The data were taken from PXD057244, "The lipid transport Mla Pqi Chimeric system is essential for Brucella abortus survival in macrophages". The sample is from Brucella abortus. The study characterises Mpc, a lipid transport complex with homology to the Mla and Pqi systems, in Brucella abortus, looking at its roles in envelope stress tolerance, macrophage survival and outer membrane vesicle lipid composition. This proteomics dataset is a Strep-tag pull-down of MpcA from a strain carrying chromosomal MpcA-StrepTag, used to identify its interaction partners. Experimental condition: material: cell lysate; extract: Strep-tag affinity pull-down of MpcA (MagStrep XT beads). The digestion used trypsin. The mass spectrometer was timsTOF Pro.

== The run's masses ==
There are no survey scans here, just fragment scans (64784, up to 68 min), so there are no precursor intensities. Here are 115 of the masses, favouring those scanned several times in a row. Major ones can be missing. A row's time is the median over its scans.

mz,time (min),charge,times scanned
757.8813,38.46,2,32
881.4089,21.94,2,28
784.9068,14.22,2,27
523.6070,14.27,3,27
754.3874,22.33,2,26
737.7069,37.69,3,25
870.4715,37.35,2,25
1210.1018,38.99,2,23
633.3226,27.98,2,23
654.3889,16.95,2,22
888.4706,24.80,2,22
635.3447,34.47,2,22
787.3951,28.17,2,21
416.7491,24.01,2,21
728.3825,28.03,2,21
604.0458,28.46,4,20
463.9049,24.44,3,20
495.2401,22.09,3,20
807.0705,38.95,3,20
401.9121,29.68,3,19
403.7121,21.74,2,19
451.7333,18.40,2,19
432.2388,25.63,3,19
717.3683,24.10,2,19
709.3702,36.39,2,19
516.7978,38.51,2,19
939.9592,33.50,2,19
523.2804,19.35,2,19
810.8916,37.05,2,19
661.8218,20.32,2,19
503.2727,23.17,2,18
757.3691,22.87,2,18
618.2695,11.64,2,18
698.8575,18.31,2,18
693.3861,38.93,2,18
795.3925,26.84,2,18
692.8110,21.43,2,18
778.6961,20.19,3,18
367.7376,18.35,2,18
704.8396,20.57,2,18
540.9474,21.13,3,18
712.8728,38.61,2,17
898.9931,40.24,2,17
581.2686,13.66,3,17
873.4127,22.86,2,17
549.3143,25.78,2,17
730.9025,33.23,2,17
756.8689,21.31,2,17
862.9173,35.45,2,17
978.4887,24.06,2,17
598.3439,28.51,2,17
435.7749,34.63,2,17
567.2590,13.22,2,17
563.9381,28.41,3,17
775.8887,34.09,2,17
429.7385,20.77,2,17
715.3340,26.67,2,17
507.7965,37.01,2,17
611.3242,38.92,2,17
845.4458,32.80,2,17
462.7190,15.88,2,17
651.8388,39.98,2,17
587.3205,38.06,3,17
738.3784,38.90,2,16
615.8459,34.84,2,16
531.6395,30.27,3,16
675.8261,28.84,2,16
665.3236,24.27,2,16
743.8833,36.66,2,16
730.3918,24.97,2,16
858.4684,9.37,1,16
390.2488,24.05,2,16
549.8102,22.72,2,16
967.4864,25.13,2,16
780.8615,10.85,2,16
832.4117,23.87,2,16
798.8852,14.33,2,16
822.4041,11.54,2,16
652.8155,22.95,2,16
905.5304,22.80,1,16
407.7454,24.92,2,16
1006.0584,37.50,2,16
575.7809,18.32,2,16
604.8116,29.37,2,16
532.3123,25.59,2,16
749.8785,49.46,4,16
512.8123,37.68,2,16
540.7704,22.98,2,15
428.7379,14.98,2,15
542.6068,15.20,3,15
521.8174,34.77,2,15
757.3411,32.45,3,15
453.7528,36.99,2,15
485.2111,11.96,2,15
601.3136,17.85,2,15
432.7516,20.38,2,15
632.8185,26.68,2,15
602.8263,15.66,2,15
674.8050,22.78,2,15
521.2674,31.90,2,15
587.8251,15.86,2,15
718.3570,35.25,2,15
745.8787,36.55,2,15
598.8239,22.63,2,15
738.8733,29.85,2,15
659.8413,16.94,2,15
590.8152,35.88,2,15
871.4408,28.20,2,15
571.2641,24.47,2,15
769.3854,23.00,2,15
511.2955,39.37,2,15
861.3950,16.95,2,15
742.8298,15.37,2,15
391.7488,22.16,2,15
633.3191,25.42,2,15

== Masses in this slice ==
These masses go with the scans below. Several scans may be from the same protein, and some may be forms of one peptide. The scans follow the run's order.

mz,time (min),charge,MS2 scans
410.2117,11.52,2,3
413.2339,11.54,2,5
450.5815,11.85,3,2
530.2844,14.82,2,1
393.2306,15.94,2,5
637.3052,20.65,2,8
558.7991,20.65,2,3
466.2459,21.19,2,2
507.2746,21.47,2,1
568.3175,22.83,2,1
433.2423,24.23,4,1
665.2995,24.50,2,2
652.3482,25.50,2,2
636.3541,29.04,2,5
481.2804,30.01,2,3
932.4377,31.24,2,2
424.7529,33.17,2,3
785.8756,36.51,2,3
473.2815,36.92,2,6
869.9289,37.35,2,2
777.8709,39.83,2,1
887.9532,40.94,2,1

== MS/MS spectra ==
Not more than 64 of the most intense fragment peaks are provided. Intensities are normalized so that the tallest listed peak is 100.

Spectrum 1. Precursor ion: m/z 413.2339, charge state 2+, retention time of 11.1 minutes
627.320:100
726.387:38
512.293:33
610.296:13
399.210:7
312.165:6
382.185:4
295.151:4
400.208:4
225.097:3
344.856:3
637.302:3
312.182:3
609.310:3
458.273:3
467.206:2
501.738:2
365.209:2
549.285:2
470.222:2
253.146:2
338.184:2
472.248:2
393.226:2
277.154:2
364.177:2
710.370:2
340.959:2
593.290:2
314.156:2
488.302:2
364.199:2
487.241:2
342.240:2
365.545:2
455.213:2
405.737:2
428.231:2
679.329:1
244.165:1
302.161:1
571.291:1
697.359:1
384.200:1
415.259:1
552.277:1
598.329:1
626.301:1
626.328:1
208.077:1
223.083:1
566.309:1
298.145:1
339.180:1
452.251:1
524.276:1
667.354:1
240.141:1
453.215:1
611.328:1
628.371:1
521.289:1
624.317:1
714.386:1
Candidate: VVDLSHR
ID confidence: 99%
Ions assigned:
  225.097 int SH
  295.151 y2-NH3+
  338.184 int LSH
  382.185 y3-NH3+
  399.210 y3+
  512.293 y4+
  609.310 y5-H2O+
  610.296 y5-NH3+
  627.320 y5+
  726.387 y6+

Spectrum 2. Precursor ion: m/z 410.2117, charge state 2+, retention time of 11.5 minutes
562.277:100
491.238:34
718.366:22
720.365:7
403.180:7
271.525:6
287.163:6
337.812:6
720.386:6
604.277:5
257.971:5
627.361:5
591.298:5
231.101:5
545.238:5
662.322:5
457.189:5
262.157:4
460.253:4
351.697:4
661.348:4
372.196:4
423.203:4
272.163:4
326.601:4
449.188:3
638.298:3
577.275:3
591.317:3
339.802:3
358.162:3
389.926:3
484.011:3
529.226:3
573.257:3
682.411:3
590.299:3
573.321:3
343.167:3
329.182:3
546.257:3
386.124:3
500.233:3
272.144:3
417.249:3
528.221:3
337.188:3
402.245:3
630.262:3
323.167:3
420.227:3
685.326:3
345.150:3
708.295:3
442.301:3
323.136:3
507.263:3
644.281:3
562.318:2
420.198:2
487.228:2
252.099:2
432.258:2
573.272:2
Candidate: TGVAAMNR
ID confidence: 99%
Ions assigned:
  329.182 b4+
  403.180 y3-NH3+
  420.198 y3+
  491.238 y4+
  562.277 y5+
  661.348 y6+
  718.366 y7+

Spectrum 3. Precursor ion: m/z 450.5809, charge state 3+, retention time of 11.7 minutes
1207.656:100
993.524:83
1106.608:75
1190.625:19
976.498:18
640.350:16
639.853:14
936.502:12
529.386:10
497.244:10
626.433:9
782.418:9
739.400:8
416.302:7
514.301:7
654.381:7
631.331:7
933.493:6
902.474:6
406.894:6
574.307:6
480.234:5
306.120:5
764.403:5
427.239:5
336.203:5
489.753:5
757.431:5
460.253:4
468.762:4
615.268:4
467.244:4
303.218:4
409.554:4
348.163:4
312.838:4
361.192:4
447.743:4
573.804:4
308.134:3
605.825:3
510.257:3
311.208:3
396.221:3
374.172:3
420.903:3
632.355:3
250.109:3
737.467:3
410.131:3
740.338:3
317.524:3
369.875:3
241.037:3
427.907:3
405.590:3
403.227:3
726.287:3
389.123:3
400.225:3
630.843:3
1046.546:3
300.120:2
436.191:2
Candidate: AATLGHERPIER
ID confidence: 99%
Ions assigned:
  396.221 b5-H2O+
  400.225 y6++
  467.244 b9++
  480.234 int GHER
  514.301 y4+
  630.843 y11-H2O++
  631.331 y11-NH3++
  639.853 y11++
  640.350 y11++ iso1
  782.418 y6-NH3+
  933.493 b9+
  936.502 y7+
  976.498 y8-NH3+
  993.524 y8+
  1106.608 y9+
  1190.625 y10-NH3+
  1207.656 y10+

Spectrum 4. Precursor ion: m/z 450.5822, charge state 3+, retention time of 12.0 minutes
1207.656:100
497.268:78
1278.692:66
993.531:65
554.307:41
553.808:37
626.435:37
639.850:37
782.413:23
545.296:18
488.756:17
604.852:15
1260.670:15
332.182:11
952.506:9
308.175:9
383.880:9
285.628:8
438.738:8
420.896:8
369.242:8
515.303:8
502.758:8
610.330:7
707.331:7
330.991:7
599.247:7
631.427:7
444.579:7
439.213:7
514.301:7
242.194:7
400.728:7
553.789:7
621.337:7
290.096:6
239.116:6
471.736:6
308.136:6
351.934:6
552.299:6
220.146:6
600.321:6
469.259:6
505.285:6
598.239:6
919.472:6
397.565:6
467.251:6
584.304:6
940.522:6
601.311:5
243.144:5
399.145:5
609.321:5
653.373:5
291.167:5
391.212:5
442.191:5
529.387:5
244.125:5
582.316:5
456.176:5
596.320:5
Same precursor as scan 3 and at about the same time. The peaks in common include that scan's b9++, y4+, y8+, y10+ and y11++.
Candidate: AATLGHERPIER
ID confidence: 99%
Ions assigned:
  244.125 b3+
  308.175 int LGH
  391.212 y6-H2O++
  444.579 parent-H2O+++
  467.251 b9++
  488.756 y8-NH3++
  497.268 y8++
  514.301 y4+
  545.296 y9-NH3++
  553.808 y9++
  554.307 y9++ iso1
  639.850 y11++
  653.373 y5-NH3+
  782.413 y6-NH3+
  919.472 y7-NH3+
  993.531 y8+
  1207.656 y10+
  1260.670 y11-H2O+
  1278.692 y11+

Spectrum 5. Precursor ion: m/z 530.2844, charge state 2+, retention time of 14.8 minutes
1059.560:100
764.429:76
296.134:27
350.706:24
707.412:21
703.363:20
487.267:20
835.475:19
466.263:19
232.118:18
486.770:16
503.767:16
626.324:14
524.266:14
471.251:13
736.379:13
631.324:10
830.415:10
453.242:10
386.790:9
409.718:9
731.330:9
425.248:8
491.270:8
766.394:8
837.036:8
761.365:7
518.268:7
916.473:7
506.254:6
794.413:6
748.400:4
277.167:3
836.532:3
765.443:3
Candidate: SHAGVAATAFK
ID confidence: 99%
Ions assigned:
  296.134 b3+
  409.718 y9-NH3++
  466.263 y4+
  486.770 y10++
  707.412 y7+
  764.429 y8+
  766.394 b9+
  835.475 y9+
  1059.560 parent+

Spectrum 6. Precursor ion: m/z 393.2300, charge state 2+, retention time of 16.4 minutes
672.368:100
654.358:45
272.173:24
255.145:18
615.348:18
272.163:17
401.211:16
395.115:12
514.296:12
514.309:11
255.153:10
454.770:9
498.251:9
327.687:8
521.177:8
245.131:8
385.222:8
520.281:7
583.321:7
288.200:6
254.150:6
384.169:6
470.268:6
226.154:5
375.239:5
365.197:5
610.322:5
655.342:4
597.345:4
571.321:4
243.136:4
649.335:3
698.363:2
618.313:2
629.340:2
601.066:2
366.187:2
Candidate: no reliable match

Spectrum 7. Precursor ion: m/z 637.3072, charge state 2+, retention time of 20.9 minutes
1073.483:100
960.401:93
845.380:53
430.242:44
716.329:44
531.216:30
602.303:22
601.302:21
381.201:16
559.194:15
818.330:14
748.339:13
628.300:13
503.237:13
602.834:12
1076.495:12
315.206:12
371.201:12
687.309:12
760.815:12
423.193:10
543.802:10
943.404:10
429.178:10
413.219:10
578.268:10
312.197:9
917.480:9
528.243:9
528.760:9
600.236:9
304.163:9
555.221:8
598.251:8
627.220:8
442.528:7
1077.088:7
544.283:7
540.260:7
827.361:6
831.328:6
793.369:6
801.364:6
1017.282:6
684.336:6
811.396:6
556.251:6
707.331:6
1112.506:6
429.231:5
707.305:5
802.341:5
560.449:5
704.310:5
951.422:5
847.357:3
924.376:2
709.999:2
Candidate: unknown

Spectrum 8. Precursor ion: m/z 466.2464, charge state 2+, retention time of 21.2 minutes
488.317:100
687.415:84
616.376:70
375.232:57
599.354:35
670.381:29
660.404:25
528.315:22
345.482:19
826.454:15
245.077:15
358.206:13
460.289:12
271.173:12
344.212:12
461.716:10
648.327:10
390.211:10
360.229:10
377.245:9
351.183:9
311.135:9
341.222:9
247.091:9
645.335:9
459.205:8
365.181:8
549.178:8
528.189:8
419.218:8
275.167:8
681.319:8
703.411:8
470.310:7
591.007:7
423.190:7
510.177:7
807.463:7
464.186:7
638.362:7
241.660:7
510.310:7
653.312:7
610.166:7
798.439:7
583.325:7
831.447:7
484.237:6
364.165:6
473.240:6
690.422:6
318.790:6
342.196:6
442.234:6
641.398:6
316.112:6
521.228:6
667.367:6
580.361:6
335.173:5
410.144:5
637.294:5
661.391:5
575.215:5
Candidate: DEAQISLR
ID confidence: 99%
Ions assigned:
  245.077 b2+
  271.173 y2-NH3+
  316.112 b3+
  344.212 y6++
  358.206 y3-NH3+
  375.232 y3+
  470.310 y4-H2O+
  488.317 y4+
  599.354 y5-NH3+
  616.376 y5+
  670.381 y6-NH3+
  687.415 y6+
  798.439 y7-H2O+

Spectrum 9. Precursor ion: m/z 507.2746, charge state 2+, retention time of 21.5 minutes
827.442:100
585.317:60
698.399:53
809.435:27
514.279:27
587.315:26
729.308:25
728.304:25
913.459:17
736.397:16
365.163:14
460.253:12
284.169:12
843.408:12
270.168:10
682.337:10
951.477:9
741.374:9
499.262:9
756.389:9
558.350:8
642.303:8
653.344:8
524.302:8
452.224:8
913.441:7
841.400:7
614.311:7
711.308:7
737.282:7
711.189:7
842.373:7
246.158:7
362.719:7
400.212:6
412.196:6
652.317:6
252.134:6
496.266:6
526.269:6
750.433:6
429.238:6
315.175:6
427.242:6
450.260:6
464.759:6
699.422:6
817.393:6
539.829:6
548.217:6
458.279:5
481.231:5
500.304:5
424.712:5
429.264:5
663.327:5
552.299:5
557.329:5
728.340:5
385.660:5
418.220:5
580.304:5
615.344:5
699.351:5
Candidate: SVELAMVHK
ID confidence: 99%
Ions assigned:
  284.169 y2+
  429.238 b4+
  496.266 y4-H2O+
  514.279 y4+
  585.317 y5+
  698.399 y6+
  809.435 y7-H2O+
  827.442 y7+

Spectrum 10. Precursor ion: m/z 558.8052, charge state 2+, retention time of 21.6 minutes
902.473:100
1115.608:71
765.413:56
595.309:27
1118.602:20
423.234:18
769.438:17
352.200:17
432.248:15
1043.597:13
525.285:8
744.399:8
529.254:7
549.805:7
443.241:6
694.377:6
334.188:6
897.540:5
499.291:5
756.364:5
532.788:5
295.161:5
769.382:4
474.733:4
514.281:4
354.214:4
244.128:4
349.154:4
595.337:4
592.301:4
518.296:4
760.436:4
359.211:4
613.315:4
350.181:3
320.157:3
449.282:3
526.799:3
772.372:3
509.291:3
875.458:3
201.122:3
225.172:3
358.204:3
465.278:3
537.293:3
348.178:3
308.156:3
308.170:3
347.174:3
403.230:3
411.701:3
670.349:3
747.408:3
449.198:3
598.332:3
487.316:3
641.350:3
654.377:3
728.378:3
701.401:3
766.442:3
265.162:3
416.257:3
Candidate: TLHAVYGLDK
ID confidence: 99%
Ions assigned:
  244.128 y2-H2O+
  308.170 int HAV
  334.188 b3-H2O+
  352.200 b3+
  423.234 b4+
  432.248 y4+
  549.805 parent-H2O++
  595.309 y5+
  694.377 y6+
  747.408 y7-H2O+
  765.413 y7+
  902.473 y8+

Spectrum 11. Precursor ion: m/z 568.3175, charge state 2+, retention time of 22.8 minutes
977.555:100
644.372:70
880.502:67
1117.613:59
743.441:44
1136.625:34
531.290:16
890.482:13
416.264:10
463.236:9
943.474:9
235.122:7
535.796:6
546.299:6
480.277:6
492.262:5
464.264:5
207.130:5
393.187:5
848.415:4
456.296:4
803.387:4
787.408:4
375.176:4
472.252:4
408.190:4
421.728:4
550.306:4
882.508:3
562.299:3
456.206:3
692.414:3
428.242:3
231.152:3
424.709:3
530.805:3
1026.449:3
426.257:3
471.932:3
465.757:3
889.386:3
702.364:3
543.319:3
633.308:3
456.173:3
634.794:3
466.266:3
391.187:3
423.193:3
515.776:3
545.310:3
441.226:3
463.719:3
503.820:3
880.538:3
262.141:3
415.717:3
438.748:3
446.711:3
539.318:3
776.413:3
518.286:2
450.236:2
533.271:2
Candidate: GTPHVLDQIR
ID confidence: 99%
Ions assigned:
  235.122 int PH
  375.176 b4-H2O+
  393.187 b4+
  415.717 b8-H2O++
  416.264 y3+
  424.709 b8++
  464.264 a5+
  472.252 b9-H2O++
  480.277 y8-H2O++
  492.262 b5+
  530.805 y9-H2O++
  531.290 y4+
  562.299 int PHVLD
  644.372 y5+
  702.364 b7-H2O+
  743.441 y6+
  848.415 b8+
  880.502 y7+
  977.555 y8+

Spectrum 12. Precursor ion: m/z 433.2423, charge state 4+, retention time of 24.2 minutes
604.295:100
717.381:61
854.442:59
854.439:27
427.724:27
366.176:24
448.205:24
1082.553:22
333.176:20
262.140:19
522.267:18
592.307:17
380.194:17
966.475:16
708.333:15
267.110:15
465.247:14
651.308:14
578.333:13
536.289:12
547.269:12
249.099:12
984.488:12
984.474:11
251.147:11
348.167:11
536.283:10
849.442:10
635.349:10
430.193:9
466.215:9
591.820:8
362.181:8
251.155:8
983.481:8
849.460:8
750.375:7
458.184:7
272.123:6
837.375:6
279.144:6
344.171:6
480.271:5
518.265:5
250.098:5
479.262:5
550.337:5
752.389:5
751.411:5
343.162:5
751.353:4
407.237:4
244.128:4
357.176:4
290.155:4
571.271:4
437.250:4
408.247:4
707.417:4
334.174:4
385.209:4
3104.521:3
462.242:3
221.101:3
Candidate: unidentified
Several fragments fit a peptide of similar m/z: IVVEHLGVDADK (3+, m/z 432.24): y2+ 262.140, y3+ 333.176, y4+ 448.205, y5+ 547.269, b5+ 578.333, y6+ 604.295, y7+ 717.381, y8+ 854.439, y9+ 983.481, y10+ 1082.553

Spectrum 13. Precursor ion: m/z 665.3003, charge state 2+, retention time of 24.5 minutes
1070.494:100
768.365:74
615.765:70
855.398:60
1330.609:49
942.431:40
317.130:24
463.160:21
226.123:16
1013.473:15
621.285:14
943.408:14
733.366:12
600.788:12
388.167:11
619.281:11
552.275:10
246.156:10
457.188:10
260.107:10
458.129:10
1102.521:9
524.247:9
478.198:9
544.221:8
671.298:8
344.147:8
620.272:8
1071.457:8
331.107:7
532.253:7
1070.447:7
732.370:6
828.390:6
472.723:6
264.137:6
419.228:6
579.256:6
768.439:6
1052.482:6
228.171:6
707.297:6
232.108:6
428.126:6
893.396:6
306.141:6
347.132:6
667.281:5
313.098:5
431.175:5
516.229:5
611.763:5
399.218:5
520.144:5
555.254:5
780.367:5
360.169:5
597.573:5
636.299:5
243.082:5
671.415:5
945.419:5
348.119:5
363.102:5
Candidate: VC[Carbamidomethyl]GASSPFYDAR
ID confidence: 99%
Ions assigned:
  232.108 a2+
  246.156 y2+
  260.107 b2+
  317.130 b3+
  360.169 a4+
  388.167 b4+
  457.188 b5-H2O+
  524.247 y4+
  544.221 b6-H2O+
  615.765 y11++
  768.365 y6+
  855.398 y7+
  942.431 y8+
  1013.473 y9+
  1052.482 y10-H2O+
  1070.494 y10+

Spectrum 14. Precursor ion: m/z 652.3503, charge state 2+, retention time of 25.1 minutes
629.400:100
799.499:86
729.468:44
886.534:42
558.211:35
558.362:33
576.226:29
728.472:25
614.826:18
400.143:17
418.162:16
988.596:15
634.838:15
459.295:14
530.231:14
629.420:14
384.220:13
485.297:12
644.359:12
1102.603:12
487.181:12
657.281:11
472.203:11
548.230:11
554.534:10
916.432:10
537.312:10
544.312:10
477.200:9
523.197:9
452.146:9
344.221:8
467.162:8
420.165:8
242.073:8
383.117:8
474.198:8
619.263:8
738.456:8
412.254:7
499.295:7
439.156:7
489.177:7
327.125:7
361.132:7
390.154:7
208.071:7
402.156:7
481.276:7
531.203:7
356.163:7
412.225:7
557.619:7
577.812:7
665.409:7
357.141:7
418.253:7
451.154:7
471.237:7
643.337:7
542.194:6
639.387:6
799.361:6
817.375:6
Candidate: GGSDTSAVAVAAAVK
ID confidence: 99%
Ions assigned:
  400.143 b5-H2O+
  418.162 b5+
  459.295 y5+
  485.297 y11-H2O++
  487.181 b6-H2O+
  548.230 a7+
  558.211 b7-H2O+
  558.362 y6+
  576.226 b7+
  614.826 y14-H2O++
  629.400 y7+
  643.337 parent-H2O++
  657.281 b8-H2O+
  728.472 y8+
  799.499 y9+
  886.534 y10+
  916.432 b11+
  1102.603 y12+

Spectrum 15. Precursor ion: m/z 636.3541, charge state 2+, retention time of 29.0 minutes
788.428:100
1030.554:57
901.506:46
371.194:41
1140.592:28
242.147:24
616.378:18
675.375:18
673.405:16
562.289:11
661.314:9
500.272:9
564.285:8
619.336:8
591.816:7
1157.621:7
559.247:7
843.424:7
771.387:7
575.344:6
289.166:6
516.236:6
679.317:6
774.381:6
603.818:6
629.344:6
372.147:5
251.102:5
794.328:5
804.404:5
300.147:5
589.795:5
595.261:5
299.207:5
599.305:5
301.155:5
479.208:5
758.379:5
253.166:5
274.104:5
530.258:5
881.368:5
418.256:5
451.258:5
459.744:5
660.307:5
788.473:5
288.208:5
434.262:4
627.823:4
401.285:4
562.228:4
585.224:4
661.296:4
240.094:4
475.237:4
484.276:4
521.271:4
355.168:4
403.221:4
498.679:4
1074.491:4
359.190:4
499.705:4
Candidate: IQEIDGSQIIR
ID confidence: 99%
Ions assigned:
  242.147 b2+
  288.208 y2+
  371.194 b3+
  401.285 y3+
  451.258 y8++
  484.276 b4+
  599.305 b5+
  616.378 y5+
  673.405 y6+
  771.387 y7-NH3+
  788.428 y7+
  901.506 y8+
  1030.554 y9+
  1140.592 y10-H2O+

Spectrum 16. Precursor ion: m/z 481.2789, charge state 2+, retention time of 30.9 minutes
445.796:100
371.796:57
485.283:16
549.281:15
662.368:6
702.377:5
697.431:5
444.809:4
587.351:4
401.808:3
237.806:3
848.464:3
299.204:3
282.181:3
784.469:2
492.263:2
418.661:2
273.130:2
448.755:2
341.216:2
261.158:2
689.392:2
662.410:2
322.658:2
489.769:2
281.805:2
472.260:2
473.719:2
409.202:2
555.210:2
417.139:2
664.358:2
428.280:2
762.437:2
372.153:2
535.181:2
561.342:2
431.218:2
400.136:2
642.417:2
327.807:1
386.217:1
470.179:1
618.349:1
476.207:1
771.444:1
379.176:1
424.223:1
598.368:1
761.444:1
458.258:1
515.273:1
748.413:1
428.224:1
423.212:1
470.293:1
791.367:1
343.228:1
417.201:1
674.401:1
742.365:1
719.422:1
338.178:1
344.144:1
Candidate: ISVIGIGM[Oxidation]R
ID confidence: 90%
Ions assigned:
  282.181 b3-H2O+
  379.176 y3+
  470.293 b5+
  485.283 y5-CH4SO+
  492.263 y4+
  549.281 y5+
  598.368 y6-CH4SO+
  662.368 y6+
  697.431 y7-CH4SO+
  761.444 y7+
  784.469 y8-CH4SO+
  848.464 y8+

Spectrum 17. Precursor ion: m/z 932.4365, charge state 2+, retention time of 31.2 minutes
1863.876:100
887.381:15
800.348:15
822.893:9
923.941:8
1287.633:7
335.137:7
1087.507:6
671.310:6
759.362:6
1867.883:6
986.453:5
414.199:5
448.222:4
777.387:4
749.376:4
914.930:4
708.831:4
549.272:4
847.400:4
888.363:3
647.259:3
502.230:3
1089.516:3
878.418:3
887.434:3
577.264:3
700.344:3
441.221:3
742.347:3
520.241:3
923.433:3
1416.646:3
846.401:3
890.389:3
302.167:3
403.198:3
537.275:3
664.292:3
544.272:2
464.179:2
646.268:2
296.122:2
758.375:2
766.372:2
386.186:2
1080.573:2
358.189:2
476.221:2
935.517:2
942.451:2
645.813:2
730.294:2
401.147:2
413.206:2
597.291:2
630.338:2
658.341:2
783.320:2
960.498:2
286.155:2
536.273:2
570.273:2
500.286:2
Candidate: GYNIESLTVSETEHER
ID confidence: 99%
Ions assigned:
  286.155 y2-H2O+
  335.137 b3+
  441.221 y3+
  448.222 b4+
  520.241 int YNIE
  570.273 y4+
  577.264 b5+
  647.259 b6-NH3+
  664.292 b6+
  671.310 y5+
  708.831 y12++
  759.362 b7-H2O+
  777.387 b7+
  783.320 y6-NH3+
  800.348 y6+
  878.418 b8+
  887.381 y7+
  923.433 parent-H2O++
  923.941 parent-NH3++
  986.453 y8+
  1087.507 y9+
  1287.633 y11+
  1416.646 y12+
  1863.876 parent+

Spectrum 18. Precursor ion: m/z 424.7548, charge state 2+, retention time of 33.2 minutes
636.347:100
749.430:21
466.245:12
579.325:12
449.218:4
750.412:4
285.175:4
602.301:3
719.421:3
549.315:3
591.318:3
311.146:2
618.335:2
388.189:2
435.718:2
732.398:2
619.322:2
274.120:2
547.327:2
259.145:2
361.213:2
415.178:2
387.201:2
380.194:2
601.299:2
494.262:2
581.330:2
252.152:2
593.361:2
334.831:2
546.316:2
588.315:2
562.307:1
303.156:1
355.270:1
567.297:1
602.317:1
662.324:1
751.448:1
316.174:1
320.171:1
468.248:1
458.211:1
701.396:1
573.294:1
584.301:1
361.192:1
Candidate: VIGLFSGR
ID confidence: 99%
Ions assigned:
  449.218 y4-NH3+
  466.245 y4+
  562.307 y5-NH3+
  579.325 y5+
  618.335 y6-H2O+
  619.322 y6-NH3+
  636.347 y6+
  732.398 y7-NH3+
  749.430 y7+

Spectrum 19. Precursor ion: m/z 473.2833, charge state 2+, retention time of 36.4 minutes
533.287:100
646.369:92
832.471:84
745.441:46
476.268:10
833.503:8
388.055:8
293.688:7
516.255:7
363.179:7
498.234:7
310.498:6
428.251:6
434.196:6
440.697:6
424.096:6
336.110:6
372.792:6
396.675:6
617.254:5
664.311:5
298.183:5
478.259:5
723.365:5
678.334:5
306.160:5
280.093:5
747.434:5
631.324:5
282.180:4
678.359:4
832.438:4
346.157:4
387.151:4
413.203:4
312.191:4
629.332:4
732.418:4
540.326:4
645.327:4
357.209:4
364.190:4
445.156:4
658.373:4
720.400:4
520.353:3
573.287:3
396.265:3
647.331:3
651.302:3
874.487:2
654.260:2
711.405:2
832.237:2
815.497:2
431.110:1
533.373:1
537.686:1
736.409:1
Against scan 16, the neutral mass is about 15.99 Da lighter. Shifted by that mass: scan 16's y3+ to 363.179, y4+ to 476.268, y5+ to 533.287, y6+ to 646.369, y7+ to 745.441.
Candidate: ISVIGIGMR
ID confidence: 99%
Ions assigned:
  282.180 b3-H2O+
  306.160 y2+
  346.157 y3-NH3+
  363.179 y3+
  476.268 y4+
  516.255 y5-NH3+
  533.287 y5+
  646.369 y6+
  745.441 y7+
  832.471 y8+

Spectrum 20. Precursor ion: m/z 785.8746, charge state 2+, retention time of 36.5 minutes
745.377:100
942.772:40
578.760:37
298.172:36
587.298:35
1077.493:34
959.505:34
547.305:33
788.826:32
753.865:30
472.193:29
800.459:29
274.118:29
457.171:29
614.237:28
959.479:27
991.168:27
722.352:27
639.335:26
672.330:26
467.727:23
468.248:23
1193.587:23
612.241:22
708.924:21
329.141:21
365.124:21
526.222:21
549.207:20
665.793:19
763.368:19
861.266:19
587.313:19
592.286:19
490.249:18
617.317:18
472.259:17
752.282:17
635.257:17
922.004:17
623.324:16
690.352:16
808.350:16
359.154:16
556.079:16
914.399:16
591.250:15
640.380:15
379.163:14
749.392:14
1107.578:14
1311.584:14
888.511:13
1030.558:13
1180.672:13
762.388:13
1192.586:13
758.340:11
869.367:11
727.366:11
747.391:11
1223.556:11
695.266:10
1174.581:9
Candidate: TDM[Oxidation]TFTIPTGDIDK
ID confidence: 60%
Runners-up: other (40%)
Ions assigned:
  490.249 y4+
  612.241 b5+
  695.266 b6-H2O+
  727.366 y7-H2O+
  745.377 y7+
  753.865 parent-CH4SO++
  808.350 b7-H2O+
  959.505 y9+

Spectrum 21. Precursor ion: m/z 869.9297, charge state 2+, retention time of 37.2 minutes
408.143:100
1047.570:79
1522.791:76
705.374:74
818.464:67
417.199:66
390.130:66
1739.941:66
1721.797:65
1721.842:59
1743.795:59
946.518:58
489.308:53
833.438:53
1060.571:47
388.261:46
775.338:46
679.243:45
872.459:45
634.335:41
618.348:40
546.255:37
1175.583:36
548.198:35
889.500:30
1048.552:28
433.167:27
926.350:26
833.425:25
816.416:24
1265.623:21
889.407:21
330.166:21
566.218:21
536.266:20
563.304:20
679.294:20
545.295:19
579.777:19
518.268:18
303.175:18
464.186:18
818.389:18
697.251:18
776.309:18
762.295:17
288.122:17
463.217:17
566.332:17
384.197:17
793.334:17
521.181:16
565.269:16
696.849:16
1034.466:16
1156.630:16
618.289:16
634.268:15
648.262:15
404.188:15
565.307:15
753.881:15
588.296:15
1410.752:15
Candidate: SEISFDNIQSETGLAK
ID confidence: 99%
Ions assigned:
  288.122 int ETG
  330.166 b3+
  388.261 y4+
  417.199 b4+
  463.217 int ISFD
  489.308 y5+
  546.255 b5-H2O+
  579.777 y11-NH3++
  588.296 y11++
  618.348 y6+
  679.294 b6+
  696.849 y13-NH3++
  705.374 y7+
  775.338 b7-H2O+
  776.309 b7-NH3+
  793.334 b7+
  816.416 y8-NH3+
  833.438 y8+
  889.407 b8-NH3+
  946.518 y9+
  1034.466 b9+
  1060.571 y10+
  1175.583 y11+
  1522.791 y14+

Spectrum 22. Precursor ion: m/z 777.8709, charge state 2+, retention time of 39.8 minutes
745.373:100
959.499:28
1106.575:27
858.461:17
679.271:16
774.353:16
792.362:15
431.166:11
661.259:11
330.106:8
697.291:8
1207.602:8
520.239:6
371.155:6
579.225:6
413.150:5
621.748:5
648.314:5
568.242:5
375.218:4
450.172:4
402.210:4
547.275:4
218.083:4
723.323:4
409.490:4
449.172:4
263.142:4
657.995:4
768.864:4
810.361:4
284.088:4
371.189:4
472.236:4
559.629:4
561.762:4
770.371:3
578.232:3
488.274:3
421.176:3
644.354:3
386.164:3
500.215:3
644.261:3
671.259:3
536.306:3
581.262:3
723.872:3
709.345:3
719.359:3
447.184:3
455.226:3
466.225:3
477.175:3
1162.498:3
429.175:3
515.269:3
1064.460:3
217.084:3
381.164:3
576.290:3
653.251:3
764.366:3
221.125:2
Candidate: TDMTFTIPTGDIDK
ID confidence: 99%
Ions assigned:
  217.084 b2+
  330.106 b3-H2O+
  371.155 int PTGD
  375.218 y3+
  421.176 a4+
  431.166 b4-H2O+
  449.172 b4+
  472.236 y4-H2O+
  547.275 y5+
  578.232 b5-H2O+
  648.314 y6+
  679.271 b6-H2O+
  697.291 b6+
  745.373 y7+
  768.864 parent-H2O++
  792.362 b7-H2O+
  810.361 b7+
  858.461 y8+
  959.499 y9+
  1106.575 y10+
  1162.498 b11-H2O+
  1207.602 y11+

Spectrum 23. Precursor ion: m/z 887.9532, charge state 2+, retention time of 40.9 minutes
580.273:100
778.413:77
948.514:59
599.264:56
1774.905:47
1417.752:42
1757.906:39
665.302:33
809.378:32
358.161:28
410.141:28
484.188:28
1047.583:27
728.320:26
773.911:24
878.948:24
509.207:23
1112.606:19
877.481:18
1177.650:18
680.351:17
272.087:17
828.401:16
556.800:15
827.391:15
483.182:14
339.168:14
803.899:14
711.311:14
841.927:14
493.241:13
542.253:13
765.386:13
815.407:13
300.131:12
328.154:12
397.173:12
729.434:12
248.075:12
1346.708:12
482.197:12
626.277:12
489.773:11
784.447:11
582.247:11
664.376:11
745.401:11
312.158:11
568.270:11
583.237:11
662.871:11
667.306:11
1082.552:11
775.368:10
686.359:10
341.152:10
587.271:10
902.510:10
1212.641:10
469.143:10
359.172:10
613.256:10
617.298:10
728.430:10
Candidate: EVEAGNQVAVVVSAMSGK
ID confidence: 99%
Ions assigned:
  300.131 int GNQ
  358.161 b3+
  493.241 y5+
  580.273 y6+
  582.247 b6-H2O+
  583.237 b6-NH3+
  728.320 b7+
  765.386 y16-NH3++
  773.911 y16++
  778.413 y8+
  809.378 b8-H2O+
  827.391 b8+
  828.401 b8+ iso1
  877.481 y9+
  878.948 parent-H2O++
  948.514 y10+
  1047.583 y11+
  1346.708 y14+
  1417.752 y15+
  1774.905 parent+

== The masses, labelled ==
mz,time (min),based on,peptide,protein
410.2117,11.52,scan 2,TGVAAMNR,ilvN
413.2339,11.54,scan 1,VVDLSHR,ilvN
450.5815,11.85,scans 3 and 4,AATLGHERPIER,ilvN
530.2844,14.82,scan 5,SHAGVAATAFK,Aspartokinase (Q57B20)
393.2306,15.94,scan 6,unknown,-
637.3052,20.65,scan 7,unknown,-
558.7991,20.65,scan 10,TLHAVYGLDK,Aspartokinase (Q57B20)
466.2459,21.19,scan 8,DEAQISLR,Aspartokinase (Q57B20)
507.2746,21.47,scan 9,SVELAMVHK,Aspartokinase (Q57B20)
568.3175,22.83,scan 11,GTPHVLDQIR,ilvN
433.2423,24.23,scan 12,unknown,-
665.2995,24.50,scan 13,VC[Carbamidomethyl]GASSPFYDAR,Aspartokinase (Q57B20)
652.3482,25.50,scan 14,GGSDTSAVAVAAAVK,Aspartokinase (Q57B20)
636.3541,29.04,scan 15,IQEIDGSQIIR,Aspartokinase (Q57B20)
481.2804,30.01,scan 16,ISVIGIGM[Oxidation]R,Aspartokinase (Q57B20)
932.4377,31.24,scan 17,GYNIESLTVSETEHER,ilvN
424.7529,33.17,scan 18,VIGLFSGR,ilvN
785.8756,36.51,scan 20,TDM[Oxidation]TFTIPTGDIDK (uncertain),"Aspartokinase (Q57B20), if the peptide is right"
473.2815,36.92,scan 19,ISVIGIGMR,Aspartokinase (Q57B20)
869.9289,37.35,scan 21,SEISFDNIQSETGLAK,Aspartokinase (Q57B20)
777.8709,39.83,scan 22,TDMTFTIPTGDIDK,Aspartokinase (Q57B20)
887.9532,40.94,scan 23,EVEAGNQVAVVVSAMSGK,Aspartokinase (Q57B20)

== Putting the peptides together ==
- Scans 1, 2, 3, 4, 11, 17 and 18: 6 peptides of Acetolactate synthase small subunit (ilvN, Q57CB9). These scans cover residues 40-63, 74-83, 95-113 and 178-185 of its 190 residues.
- Scans 5, 8, 9, 10, 13, 14, 15, 16, 19, 21, 22 and 23: 11 peptides of Aspartokinase (BruAb1_1850, Q57B20). These scans cover residues 29-46, 60-71, 120-130, 158-172, 222-230, 278-285, 322-335, 345-380 and 414-423 of its 423 residues. Scan 20 may belong here too.